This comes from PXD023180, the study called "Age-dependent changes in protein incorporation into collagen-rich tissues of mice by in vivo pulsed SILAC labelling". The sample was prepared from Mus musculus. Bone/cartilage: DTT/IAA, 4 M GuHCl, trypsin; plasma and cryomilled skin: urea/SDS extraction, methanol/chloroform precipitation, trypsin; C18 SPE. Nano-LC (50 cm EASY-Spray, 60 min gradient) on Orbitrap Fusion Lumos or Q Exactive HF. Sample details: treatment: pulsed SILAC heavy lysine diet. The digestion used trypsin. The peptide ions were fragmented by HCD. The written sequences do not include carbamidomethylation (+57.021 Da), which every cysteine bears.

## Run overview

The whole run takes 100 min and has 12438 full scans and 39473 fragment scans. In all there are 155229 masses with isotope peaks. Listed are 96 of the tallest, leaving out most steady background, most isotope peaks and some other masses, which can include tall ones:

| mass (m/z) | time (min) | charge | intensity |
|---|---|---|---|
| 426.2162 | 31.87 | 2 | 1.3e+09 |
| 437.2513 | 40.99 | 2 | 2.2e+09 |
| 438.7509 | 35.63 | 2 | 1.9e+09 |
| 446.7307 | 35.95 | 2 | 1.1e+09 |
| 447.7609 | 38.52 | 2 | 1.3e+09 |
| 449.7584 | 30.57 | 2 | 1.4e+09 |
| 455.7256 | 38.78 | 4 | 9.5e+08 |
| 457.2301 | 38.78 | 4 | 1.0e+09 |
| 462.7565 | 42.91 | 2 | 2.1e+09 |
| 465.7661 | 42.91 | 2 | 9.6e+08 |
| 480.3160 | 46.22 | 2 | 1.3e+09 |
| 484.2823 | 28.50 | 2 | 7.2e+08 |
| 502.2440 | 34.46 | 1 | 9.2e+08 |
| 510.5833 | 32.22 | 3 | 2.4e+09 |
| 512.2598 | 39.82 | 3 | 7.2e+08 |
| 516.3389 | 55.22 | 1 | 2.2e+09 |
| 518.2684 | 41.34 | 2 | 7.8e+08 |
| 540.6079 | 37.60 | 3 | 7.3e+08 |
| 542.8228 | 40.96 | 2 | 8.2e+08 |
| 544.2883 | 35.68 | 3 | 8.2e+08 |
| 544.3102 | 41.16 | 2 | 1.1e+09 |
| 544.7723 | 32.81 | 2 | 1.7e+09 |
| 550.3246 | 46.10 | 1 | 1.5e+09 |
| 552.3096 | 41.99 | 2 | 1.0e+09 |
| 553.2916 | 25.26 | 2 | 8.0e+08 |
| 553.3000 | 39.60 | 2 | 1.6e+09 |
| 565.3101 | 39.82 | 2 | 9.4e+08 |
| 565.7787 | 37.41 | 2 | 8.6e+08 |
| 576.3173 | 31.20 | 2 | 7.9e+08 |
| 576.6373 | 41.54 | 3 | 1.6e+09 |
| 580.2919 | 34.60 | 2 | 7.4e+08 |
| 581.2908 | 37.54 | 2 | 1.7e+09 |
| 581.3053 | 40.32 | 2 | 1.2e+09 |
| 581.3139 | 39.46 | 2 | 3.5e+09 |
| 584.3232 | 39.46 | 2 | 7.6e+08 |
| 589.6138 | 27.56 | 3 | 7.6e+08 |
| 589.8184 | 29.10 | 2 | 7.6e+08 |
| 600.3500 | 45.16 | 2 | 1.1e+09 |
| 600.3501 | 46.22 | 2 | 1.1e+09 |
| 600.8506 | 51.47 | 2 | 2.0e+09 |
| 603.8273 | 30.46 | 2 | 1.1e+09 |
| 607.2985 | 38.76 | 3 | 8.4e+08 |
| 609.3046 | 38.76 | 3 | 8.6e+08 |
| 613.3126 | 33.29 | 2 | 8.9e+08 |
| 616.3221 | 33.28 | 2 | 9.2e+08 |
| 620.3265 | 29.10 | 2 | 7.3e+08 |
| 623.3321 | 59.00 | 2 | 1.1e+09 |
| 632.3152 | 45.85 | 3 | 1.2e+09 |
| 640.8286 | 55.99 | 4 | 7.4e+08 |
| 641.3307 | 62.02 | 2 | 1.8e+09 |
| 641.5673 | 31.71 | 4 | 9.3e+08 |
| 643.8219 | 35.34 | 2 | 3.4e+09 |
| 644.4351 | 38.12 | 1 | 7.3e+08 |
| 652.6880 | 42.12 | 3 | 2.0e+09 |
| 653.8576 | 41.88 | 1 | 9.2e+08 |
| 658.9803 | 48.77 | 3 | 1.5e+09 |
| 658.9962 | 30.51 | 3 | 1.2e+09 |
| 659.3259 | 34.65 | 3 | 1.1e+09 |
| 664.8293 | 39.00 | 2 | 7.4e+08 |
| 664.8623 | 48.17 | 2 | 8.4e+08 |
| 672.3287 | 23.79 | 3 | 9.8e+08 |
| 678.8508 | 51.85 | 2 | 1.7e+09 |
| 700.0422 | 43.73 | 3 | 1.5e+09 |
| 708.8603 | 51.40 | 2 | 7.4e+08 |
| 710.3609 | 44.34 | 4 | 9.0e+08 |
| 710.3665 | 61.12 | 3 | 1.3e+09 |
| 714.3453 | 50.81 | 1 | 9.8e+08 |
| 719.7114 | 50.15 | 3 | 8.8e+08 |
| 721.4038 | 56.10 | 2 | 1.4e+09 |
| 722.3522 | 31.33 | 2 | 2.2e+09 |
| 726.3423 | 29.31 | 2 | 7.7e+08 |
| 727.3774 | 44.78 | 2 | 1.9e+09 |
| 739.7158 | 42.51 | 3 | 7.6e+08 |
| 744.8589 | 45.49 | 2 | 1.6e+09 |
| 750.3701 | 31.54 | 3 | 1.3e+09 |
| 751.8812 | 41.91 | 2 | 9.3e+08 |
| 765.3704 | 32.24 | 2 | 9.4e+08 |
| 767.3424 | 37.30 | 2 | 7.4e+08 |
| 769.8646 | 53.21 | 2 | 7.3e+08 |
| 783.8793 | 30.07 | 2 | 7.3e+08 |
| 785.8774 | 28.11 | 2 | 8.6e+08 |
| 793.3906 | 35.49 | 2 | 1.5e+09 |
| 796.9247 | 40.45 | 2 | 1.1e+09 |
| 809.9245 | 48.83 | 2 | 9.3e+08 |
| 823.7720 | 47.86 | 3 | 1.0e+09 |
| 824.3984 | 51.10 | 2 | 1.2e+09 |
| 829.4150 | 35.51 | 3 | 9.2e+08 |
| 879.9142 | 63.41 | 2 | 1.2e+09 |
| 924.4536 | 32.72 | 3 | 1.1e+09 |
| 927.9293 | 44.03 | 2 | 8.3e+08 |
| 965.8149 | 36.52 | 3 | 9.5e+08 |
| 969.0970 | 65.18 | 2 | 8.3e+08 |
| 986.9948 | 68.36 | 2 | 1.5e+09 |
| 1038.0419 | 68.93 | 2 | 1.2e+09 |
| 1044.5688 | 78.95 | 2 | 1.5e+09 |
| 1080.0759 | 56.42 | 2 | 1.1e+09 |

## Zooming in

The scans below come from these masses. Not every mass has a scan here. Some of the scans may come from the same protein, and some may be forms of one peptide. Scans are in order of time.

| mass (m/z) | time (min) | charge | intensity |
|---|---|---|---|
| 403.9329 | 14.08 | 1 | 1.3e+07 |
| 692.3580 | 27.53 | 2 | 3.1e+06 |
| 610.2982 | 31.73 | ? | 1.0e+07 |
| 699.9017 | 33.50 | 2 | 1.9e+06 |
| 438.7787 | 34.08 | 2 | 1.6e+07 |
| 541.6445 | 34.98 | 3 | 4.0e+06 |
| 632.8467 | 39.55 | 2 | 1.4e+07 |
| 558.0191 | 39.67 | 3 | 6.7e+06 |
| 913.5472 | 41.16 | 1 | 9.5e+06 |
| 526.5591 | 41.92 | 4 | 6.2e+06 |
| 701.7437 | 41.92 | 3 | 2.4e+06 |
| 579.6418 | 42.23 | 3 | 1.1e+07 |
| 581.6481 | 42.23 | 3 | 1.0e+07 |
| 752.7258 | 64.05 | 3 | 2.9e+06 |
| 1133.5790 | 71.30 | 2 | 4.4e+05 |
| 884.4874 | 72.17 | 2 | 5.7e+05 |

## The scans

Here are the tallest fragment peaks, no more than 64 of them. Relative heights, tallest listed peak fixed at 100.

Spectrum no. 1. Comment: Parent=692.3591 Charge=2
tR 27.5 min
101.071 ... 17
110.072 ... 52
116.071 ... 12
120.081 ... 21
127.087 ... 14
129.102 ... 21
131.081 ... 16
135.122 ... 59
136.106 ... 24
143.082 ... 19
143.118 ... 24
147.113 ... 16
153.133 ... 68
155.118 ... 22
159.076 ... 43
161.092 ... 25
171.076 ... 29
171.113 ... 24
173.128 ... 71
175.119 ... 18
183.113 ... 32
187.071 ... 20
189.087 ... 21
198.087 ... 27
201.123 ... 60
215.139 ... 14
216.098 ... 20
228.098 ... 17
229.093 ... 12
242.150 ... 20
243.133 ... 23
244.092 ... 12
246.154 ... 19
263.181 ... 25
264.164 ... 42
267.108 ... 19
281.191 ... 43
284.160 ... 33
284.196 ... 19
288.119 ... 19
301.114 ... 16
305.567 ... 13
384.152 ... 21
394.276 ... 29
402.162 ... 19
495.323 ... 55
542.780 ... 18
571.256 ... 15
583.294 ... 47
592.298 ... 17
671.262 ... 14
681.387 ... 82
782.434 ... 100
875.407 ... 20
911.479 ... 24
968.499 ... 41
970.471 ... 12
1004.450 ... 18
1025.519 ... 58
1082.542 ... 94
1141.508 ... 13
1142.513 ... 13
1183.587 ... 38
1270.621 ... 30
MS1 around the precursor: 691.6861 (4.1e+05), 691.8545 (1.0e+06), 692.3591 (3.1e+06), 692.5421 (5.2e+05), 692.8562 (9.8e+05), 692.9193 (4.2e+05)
Call: ISTGGGETGETLQK(+6)
Reliability: almost certain
Other possibilities: none
Source protein: Periostin (Postn, Q62009)
Matched peaks: 101.071 -> Q immonium; 131.081 -> int(TG-CO); 135.122 -> y1-H2O; 136.106 -> y1-NH3; 153.133 -> y1; 159.076 -> int(TG); 161.092 -> int(ST-CO); 171.076 -> int(ST-H2O); 173.128 -> a2; 183.113 -> b2-H2O; 187.071 -> int(GE); 189.087 -> int(ST); 198.087 -> int(TGG-H2O); 201.123 -> b2; 215.139 -> int(TL); 216.098 -> int(TGG); 242.150 -> int(LQ); 244.092 -> int(GGE); 263.181 -> y2-H2O; 264.164 -> y2-NH3; 281.191 -> y2; 284.160 -> b3-H2O; 288.119 -> int(GET); 301.114 -> int(GGGE); 394.276 -> y3; 495.323 -> y4; 583.294 -> y12-H2O++; 592.298 -> y12++; 681.387 -> y6; 782.434 -> y7; 911.479 -> y8; 968.499 -> y9; 1025.519 -> y10; 1082.542 -> y11; 1183.587 -> y12; 1270.621 -> y13

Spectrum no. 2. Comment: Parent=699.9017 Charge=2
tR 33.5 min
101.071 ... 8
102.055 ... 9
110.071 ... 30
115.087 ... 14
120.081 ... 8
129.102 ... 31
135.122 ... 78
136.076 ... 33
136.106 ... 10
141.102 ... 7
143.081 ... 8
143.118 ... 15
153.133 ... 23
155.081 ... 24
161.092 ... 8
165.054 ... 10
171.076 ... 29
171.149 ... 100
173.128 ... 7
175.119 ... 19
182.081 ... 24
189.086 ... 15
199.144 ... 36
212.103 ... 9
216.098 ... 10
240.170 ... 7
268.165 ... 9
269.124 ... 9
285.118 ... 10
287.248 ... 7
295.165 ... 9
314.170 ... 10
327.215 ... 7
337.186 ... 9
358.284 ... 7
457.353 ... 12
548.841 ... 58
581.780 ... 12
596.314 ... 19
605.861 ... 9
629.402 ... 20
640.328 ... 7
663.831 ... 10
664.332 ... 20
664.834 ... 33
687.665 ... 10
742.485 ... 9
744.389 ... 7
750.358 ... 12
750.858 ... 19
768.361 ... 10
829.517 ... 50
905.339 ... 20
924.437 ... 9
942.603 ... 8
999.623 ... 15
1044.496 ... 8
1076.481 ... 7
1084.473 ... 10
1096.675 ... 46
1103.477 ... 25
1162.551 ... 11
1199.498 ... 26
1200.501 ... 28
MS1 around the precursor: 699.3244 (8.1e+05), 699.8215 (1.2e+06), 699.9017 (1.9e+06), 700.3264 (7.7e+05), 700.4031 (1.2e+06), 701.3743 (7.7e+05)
Call: STNPGISIGDVAK(+6)K(+6)
Reliability: almost certain
Other possibilities: none
Source protein: High mobility group protein B3 (Hmgb3, O54879)
Matched peaks: 135.122 -> y1-H2O; 136.106 -> y1-NH3; 153.133 -> y1; 161.092 -> a2; 171.076 -> b2-H2O; 189.086 -> b2; 268.165 -> int(PGI); 269.124 -> int(NPG); 285.118 -> b3-H2O; 287.248 -> y2; 358.284 -> y3; 457.353 -> y4; 548.841 -> y11++; 605.861 -> y12++; 629.402 -> y6; 742.485 -> y7; 829.517 -> y8; 924.437 -> b10-H2O; 942.603 -> y9; 999.623 -> y10; 1096.675 -> y11

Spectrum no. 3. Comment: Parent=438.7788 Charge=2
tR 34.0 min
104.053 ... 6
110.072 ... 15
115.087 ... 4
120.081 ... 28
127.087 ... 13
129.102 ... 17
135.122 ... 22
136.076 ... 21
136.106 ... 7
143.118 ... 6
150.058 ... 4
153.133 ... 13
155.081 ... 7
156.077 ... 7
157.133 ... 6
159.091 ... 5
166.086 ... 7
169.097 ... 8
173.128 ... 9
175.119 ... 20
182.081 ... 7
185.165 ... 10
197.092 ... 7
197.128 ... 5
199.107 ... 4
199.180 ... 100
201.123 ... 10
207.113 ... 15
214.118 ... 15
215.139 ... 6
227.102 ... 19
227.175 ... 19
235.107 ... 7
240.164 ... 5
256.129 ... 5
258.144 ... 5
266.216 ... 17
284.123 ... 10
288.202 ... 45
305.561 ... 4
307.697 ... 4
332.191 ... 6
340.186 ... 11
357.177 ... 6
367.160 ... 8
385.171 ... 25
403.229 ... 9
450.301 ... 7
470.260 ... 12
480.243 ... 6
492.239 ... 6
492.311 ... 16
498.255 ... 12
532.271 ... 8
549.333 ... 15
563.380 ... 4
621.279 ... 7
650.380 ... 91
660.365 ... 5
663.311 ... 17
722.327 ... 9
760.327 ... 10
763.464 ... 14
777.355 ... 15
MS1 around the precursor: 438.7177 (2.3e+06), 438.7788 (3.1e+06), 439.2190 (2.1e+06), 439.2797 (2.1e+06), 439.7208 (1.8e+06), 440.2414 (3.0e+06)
Call: IITGPEIK(+6)
Reliability: almost certain
Other possibilities: none
Source protein: Periostin (Postn, Q62009)
Matched peaks: 135.122 -> y1-H2O; 136.106 -> y1-NH3; 153.133 -> y1; 199.180 -> a2; 227.175 -> b2; 256.129 -> int(TGP); 266.216 -> y2; 284.123 -> int(GPE); 340.186 -> int(PEI); 385.171 -> int(TGPE); 492.311 -> y4; 549.333 -> y5; 650.380 -> y6; 763.464 -> y7

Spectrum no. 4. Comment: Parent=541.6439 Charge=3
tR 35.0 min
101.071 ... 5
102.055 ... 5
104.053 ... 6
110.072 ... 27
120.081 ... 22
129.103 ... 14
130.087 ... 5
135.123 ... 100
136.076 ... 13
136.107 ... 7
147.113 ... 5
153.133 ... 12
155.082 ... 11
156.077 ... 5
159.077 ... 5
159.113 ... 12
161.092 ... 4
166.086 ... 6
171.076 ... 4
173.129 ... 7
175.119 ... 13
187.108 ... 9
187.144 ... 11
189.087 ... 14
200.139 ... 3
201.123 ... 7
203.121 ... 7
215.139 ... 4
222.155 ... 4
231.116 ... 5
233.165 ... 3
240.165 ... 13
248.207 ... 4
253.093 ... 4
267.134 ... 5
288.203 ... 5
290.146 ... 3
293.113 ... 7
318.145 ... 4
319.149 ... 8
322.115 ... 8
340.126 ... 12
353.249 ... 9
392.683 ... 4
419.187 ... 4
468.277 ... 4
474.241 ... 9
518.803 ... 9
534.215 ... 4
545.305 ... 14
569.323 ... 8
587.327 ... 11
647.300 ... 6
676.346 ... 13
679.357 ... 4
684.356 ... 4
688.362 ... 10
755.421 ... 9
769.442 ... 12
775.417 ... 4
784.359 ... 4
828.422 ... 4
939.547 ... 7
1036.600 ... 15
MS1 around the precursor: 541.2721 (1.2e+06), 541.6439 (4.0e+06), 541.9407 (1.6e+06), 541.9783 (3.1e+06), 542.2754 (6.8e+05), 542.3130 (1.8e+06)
Call: IK(+6)SDHPGISITDLSK(+6)
Reliability: almost certain
Other possibilities: none
Source protein: FACT complex subunit SSRP1 (Ssrp1, Q08943)
Matched peaks: 110.072 -> H immonium; 135.123 -> y1-H2O; 136.107 -> y1-NH3; 153.133 -> y1; 222.155 -> y2-H2O; 240.165 -> y2; 248.207 -> b2; 322.115 -> int(SDH-H2O); 340.126 -> int(SDH); 353.249 -> y3; 468.277 -> y4; 474.241 -> int(K(+6)SDH); 518.803 -> y10++; 569.323 -> y5; 587.327 -> b5; 679.357 -> y13-H2O++; 688.362 -> y13++; 755.421 -> y14++; 769.442 -> y7; 939.547 -> y9; 1036.600 -> y10

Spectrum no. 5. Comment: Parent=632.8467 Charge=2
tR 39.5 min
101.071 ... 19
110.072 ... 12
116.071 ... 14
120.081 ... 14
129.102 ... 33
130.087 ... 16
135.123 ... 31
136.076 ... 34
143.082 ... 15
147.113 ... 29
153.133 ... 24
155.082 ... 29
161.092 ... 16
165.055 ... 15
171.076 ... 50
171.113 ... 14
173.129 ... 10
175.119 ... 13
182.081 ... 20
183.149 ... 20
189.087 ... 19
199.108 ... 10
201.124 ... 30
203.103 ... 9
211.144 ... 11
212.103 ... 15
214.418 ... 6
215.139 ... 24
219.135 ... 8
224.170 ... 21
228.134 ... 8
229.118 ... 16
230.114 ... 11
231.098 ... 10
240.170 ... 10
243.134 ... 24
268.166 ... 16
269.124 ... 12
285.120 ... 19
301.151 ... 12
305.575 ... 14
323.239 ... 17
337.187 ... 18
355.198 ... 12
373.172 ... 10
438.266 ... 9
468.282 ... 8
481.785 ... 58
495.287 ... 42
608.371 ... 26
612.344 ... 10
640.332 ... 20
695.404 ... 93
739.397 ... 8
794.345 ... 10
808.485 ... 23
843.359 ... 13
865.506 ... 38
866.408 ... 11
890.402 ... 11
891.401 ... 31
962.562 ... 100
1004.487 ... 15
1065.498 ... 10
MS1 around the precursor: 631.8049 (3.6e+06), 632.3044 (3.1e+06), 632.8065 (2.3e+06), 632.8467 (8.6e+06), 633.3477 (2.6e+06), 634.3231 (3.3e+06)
Compared with scan 2, this peptide measures about 134.11 Da lighter. Shared peaks include that scan's b2 and y1. Moved by the same mass: that scan's y3 to 224.170 (y2 here), y4 to 323.239 (y3 here), y6 to 495.287 (y5 here), y7 to 608.371 (y6 here), y8 to 695.404 (y7 here).
Call: STNPGISIGDVAK(+6)
Reliability: almost certain
Other possibilities: none
Source protein: High mobility group protein B3 (Hmgb3, O54879)
Matched peaks: 135.123 -> y1-H2O; 153.133 -> y1; 155.082 -> int(PG); 161.092 -> a2; 171.076 -> b2-H2O; 171.113 -> int(GI); 173.129 -> int(IS-CO); 189.087 -> b2; 201.124 -> int(IS); 212.103 -> int(NP); 224.170 -> y2; 268.166 -> int(PGI); 269.124 -> int(NPG); 285.120 -> b3-H2O; 323.239 -> y3; 355.198 -> int(PGIS); 373.172 -> int(SIGD); 438.266 -> y4; 468.282 -> int(PGISI); 481.785 -> y10++; 495.287 -> y5; 608.371 -> y6; 695.404 -> y7; 808.485 -> y8; 865.506 -> y9; 962.562 -> y10

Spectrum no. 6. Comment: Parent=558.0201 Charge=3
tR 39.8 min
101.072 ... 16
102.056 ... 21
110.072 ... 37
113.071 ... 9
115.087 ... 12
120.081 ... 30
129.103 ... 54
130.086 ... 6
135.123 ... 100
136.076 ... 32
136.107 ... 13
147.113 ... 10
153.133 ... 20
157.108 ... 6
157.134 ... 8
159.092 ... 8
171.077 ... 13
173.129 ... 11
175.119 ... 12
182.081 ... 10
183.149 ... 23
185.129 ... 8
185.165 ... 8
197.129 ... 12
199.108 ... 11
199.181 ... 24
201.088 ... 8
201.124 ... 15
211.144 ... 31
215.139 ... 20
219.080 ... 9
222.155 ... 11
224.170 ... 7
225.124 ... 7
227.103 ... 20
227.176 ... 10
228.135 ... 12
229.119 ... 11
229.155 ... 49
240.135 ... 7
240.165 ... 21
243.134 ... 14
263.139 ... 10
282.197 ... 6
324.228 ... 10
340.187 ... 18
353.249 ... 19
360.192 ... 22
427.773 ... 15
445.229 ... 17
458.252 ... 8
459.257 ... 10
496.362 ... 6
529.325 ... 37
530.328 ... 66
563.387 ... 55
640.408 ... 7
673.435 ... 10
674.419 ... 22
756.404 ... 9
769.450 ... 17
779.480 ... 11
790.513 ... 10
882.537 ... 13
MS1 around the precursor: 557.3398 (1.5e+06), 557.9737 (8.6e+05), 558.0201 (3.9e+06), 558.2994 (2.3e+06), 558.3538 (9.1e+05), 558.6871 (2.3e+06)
Call: K(+6)K(+6)ELEEIVQPIISK(+6)
Reliability: almost certain
Other possibilities: none
Source protein: Endoplasmic reticulum chaperone BiP (Hspa5, P20029)
Matched peaks: 101.072 -> Q immonium; 102.056 -> E immonium; 135.123 -> b2++; 136.107 -> y1-NH3; 153.133 -> y1; 222.155 -> y2-H2O; 240.165 -> y2; 282.197 -> y5++; 324.228 -> int(PII); 353.249 -> y3; 563.387 -> y5; 640.408 -> b5; 673.435 -> y6-H2O; 674.419 -> y6-NH3; 769.450 -> b6; 790.513 -> y7; 882.537 -> b7

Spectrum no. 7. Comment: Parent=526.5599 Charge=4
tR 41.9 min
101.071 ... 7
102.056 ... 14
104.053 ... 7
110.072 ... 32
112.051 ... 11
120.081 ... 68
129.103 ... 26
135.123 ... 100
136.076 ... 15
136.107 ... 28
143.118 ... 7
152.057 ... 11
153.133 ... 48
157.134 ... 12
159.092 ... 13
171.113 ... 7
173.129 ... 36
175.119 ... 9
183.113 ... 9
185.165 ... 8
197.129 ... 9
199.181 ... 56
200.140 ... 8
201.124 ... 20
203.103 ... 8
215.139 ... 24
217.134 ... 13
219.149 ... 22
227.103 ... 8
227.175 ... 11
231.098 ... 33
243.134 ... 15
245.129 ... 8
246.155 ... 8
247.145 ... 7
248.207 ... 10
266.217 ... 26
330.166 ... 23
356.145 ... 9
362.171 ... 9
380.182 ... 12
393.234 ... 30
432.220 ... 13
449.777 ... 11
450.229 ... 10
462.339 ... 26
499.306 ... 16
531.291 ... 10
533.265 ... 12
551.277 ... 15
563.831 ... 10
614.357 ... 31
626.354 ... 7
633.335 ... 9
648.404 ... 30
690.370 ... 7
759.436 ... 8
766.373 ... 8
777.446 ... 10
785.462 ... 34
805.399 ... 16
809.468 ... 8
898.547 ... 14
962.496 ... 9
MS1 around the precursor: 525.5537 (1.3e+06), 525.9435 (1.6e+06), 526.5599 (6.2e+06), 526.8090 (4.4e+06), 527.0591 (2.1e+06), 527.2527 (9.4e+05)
Call: LIK(+6)EGETVTEVIHGEPVIK(+6)
Reliability: almost certain
Other possibilities: none
Source protein: Periostin (Postn, Q62009)
Matched peaks: 102.056 -> E immonium; 110.072 -> H immonium; 135.123 -> y1-H2O; 136.107 -> y1-NH3; 153.133 -> y1; 199.181 -> a2; 227.175 -> b2; 248.207 -> y2-H2O; 266.217 -> y2; 330.166 -> int(ETV); 393.234 -> y7++; 449.777 -> y8++; 450.229 -> int(K(+6)EGE); 462.339 -> y4; 499.306 -> y9++; 563.831 -> y10++; 614.357 -> y11++; 626.354 -> y17+++; 648.404 -> y6; 759.436 -> b7-H2O; 777.446 -> b7; 785.462 -> y7; 898.547 -> y8

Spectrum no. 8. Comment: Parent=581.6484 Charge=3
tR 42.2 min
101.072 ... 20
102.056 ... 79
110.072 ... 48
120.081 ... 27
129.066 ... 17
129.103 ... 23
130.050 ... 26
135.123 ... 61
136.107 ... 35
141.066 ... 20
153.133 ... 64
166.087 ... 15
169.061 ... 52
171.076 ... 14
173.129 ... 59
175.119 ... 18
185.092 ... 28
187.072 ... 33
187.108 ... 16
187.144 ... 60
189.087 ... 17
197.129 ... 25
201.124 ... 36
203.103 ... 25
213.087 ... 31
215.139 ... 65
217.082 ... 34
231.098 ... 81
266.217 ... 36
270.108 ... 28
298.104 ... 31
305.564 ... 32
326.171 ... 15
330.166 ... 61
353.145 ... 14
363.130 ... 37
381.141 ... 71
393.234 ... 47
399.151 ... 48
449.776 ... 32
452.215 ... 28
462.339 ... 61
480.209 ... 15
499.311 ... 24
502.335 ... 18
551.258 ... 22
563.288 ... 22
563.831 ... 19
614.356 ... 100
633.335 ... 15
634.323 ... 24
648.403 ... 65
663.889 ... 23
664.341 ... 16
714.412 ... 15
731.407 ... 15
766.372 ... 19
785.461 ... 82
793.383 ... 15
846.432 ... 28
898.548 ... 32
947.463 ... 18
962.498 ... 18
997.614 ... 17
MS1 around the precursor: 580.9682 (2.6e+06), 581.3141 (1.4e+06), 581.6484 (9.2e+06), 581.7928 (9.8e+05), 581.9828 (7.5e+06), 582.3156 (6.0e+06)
Compared with scan 7, the neutral mass is about 360.29 Da lighter. The peaks in common include scan 7's y6, y7, y7++, y8, y8++, y9++, y10++ and y11++.
Call: EGETVTEVIHGEPVIK(+6)
Reliability: almost certain
Other possibilities: none
Source protein: Periostin (Postn, Q62009)
Matched peaks: 102.056 -> a1; 110.072 -> H immonium; 135.123 -> y1-H2O; 136.107 -> y1-NH3; 153.133 -> y1; 169.061 -> b2-H2O; 173.129 -> int(TV-CO); 187.072 -> b2; 197.129 -> int(PV); 201.124 -> int(TV); 203.103 -> int(ET-CO); 213.087 -> int(ET-H2O); 231.098 -> int(ET); 266.217 -> y2; 298.104 -> b3-H2O; 326.171 -> int(EPV); 330.166 -> int(ETV); 393.234 -> y7++; 399.151 -> b4-H2O; 449.776 -> y8++; 462.339 -> y4; 499.311 -> y9++; 563.831 -> y10++; 614.356 -> y11++; 648.403 -> y6; 663.889 -> y12++; 714.412 -> y13++; 785.461 -> y7; 898.548 -> y8; 997.614 -> y9

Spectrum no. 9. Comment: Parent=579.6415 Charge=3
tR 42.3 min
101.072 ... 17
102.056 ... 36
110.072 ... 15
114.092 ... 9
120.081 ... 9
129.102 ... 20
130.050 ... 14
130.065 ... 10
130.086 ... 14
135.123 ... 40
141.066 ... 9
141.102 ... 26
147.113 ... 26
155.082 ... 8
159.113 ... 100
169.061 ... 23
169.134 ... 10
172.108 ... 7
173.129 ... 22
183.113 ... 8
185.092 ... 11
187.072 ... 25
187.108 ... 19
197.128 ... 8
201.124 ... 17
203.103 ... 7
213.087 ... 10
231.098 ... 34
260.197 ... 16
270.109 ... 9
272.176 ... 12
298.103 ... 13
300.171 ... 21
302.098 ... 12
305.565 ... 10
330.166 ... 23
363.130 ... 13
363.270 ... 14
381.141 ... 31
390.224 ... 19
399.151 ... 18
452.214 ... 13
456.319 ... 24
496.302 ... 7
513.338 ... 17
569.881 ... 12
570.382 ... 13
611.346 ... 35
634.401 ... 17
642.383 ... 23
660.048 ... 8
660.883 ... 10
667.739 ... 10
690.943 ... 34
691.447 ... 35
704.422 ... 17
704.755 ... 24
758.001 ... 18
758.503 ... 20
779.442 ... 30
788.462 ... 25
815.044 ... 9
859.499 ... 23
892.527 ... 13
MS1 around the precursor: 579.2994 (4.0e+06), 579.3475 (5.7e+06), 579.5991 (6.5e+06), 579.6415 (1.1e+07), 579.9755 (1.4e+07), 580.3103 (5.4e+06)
Compared with scan 8, the neutral mass is about 6.02 Da lighter. Shared peaks include that scan's b2. Moved by the same mass: scan 8's y1 to 147.113, y2 to 260.197, y4 to 456.319, y6 to 642.383, y7 to 779.442.
Call: EGETVTEVIHGEPVIK
Reliability: almost certain
Other possibilities: none
Source protein: Periostin (Postn, Q62009)
Matched peaks: 102.056 -> a1; 110.072 -> H immonium; 129.102 -> y1-H2O; 130.086 -> y1-NH3; 147.113 -> y1; 169.061 -> b2-H2O; 187.072 -> b2; 260.197 -> y2; 298.103 -> b3-H2O; 330.166 -> int(ETV); 390.224 -> y7++; 399.151 -> b4-H2O; 456.319 -> y4; 496.302 -> y9++; 611.346 -> y11++; 642.383 -> y6; 660.883 -> y12++; 779.442 -> y7; 892.527 -> y8

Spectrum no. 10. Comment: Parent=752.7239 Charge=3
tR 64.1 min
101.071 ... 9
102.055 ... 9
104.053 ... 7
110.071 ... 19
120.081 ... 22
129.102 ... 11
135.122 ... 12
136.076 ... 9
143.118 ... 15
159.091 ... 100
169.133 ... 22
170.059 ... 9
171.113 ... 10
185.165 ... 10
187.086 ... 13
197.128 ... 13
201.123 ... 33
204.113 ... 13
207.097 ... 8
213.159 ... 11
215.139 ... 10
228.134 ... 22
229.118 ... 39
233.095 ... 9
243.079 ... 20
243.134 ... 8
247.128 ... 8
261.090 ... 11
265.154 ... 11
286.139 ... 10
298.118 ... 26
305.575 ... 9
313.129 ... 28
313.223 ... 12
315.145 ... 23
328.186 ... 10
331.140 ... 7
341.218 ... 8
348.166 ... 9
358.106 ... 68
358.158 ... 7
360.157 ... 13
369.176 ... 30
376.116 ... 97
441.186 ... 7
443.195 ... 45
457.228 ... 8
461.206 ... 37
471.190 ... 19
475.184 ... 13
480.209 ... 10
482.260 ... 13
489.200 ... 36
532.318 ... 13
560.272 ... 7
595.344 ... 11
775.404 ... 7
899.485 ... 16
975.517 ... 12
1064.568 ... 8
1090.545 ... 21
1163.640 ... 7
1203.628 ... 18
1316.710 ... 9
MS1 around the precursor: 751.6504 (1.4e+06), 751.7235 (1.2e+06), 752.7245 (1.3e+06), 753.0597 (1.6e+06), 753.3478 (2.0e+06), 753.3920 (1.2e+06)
Call: GSWQPVGDLLIDSLQDHLEK(+6)
Reliability: highly likely
Other possibilities: none
Source protein: Dystrophin (Dmd, P11531)
Matched peaks: 101.071 -> Q immonium; 102.055 -> E immonium; 110.071 -> H immonium; 135.122 -> y1-H2O; 159.091 -> W immonium; 286.139 -> int(GDL); 313.129 -> b3-H2O; 331.140 -> b3; 369.176 -> int(PVGD); 441.186 -> b4-H2O; 482.260 -> int(PVGDL); 532.318 -> y4; 595.344 -> int(PVGDLL); 775.404 -> y6; 899.485 -> y16++; 975.517 -> y8; 1090.545 -> y9; 1203.628 -> y10; 1316.710 -> y11

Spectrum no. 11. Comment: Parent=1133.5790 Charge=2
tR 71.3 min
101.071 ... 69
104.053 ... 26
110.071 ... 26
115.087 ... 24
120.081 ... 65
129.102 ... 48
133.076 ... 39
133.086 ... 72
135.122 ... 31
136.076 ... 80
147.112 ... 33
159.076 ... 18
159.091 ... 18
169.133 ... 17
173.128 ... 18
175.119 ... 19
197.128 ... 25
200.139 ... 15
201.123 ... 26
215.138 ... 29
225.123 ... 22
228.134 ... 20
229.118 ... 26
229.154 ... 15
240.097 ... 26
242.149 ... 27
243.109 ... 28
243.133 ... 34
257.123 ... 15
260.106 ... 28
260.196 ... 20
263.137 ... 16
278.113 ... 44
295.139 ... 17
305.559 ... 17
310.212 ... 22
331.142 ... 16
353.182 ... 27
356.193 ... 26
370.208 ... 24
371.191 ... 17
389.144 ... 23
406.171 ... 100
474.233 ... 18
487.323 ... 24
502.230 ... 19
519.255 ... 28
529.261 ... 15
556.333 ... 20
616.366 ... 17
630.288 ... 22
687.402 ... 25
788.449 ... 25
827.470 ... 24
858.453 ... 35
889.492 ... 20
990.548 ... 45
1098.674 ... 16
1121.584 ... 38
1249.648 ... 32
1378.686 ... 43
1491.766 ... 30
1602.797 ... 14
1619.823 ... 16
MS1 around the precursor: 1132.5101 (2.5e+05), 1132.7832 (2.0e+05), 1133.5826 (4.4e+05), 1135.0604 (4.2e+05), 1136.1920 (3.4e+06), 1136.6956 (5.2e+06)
Call: YNQLQQLEQMTTTAENLLK
Reliability: almost certain
Other possibilities: none
Source protein: Dystrophin (Dmd, P11531)
Matched peaks: 101.071 -> Q immonium; 104.053 -> M immonium; 129.102 -> y1-H2O; 136.076 -> Y immonium; 147.112 -> y1; 200.139 -> int(NL-CO); 215.138 -> int(LE-CO); 225.123 -> int(LE-H2O); 228.134 -> int(NL); 242.149 -> int(QL); 243.109 -> int(NQ); 243.133 -> int(LE); 257.123 -> int(QQ); 260.106 -> b2-H2O; 260.196 -> y2; 278.113 -> b2; 353.182 -> int(QLE-H2O); 356.193 -> int(NQL); 370.208 -> int(QLQ); 371.191 -> int(QLE); 389.144 -> b3-NH3; 406.171 -> b3; 487.323 -> y4; 502.230 -> b4-NH3; 519.255 -> b4; 616.366 -> y5; 630.288 -> b5-NH3; 687.402 -> y6; 788.449 -> y7; 889.492 -> y8; 990.548 -> y9; 1121.584 -> y10; 1249.648 -> y11; 1378.686 -> y12; 1491.766 -> y13; 1602.797 -> y14-NH3; 1619.823 -> y14

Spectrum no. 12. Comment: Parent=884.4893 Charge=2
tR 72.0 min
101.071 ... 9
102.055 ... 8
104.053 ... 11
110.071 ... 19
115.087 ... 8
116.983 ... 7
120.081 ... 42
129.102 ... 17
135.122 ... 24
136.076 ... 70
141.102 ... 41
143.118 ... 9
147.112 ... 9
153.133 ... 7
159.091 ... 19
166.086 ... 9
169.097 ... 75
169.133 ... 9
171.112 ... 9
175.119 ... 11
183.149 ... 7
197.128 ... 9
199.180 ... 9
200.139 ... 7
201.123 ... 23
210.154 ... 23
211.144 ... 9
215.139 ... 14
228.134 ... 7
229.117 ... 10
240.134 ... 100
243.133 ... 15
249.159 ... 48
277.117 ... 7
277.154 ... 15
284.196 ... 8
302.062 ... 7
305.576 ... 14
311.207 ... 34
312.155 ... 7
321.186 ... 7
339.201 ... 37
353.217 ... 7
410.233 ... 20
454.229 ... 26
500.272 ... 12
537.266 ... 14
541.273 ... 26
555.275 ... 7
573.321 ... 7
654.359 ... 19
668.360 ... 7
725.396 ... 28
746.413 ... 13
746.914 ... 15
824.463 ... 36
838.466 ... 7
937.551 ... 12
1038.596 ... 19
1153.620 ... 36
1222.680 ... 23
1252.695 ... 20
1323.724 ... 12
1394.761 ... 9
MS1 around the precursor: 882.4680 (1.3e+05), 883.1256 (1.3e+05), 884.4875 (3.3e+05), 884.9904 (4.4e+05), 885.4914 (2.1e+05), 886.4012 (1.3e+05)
Call: LYPAAVDTIVAIMAEGK(+6)
Reliability: almost certain
Other possibilities: none
Source protein: Malignant T-cell-amplified sequence 1 (Mcts1, Q9DB27)
Matched peaks: 102.055 -> E immonium; 104.053 -> M immonium; 135.122 -> y1-H2O; 136.076 -> Y immonium; 153.133 -> y1; 210.154 -> y2; 240.134 -> int(PAA); 249.159 -> a2; 277.154 -> b2; 284.196 -> int(IVA); 321.186 -> y3-H2O; 339.201 -> int(PAAV); 410.233 -> y4; 454.229 -> int(PAAVD); 541.273 -> y5; 555.275 -> int(PAAVDT); 654.359 -> y6; 725.396 -> y7; 746.413 -> y15++; 746.914 -> y15++ isotope; 824.463 -> y8; 937.551 -> y9; 1038.596 -> y10; 1153.620 -> y11; 1252.695 -> y12; 1323.724 -> y13; 1394.761 -> y14

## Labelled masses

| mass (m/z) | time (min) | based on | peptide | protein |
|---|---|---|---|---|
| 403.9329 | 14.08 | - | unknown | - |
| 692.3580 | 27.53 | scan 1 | ISTGGGETGETLQK(+6) | Postn |
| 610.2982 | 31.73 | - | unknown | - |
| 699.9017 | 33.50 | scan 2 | STNPGISIGDVAK(+6)K(+6) | Hmgb3 |
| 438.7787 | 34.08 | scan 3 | IITGPEIK(+6) | Postn |
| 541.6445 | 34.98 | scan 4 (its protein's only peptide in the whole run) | IK(+6)SDHPGISITDLSK(+6) | Ssrp1 (rests on one peptide) |
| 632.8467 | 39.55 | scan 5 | STNPGISIGDVAK(+6) | Hmgb3 |
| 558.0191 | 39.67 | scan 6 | K(+6)K(+6)ELEEIVQPIISK(+6) | Hspa5 |
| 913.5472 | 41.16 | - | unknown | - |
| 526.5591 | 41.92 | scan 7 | LIK(+6)EGETVTEVIHGEPVIK(+6) | Postn |
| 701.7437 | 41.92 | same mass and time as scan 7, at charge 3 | LIK(+6)EGETVTEVIHGEPVIK(+6) | Postn |
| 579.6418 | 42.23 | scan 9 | EGETVTEVIHGEPVIK | Postn |
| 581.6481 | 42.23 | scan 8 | EGETVTEVIHGEPVIK(+6) | Postn |
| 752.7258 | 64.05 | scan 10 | GSWQPVGDLLIDSLQDHLEK(+6) | Dmd |
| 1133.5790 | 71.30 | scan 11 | YNQLQQLEQMTTTAENLLK | Dmd |
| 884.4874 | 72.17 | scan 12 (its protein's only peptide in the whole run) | LYPAAVDTIVAIMAEGK(+6) | Mcts1 (rests on one peptide) |

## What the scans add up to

- Scans 1, 3, 7, 8 and 9: 4 peptides of Periostin (Postn, Q62009). These scans cover residues 715-733, 756-763 and 767-780 of its 838 residues.
- Scans 2 and 5: 2 peptides of High mobility group protein B3 (Hmgb3, O54879). These scans cover residues 113-126 of its 200 residues.
- Scans 10 and 11: 2 peptides of Dystrophin (Dmd, P11531). These scans cover residues 838-856 and 2951-2970 of its 3678 residues.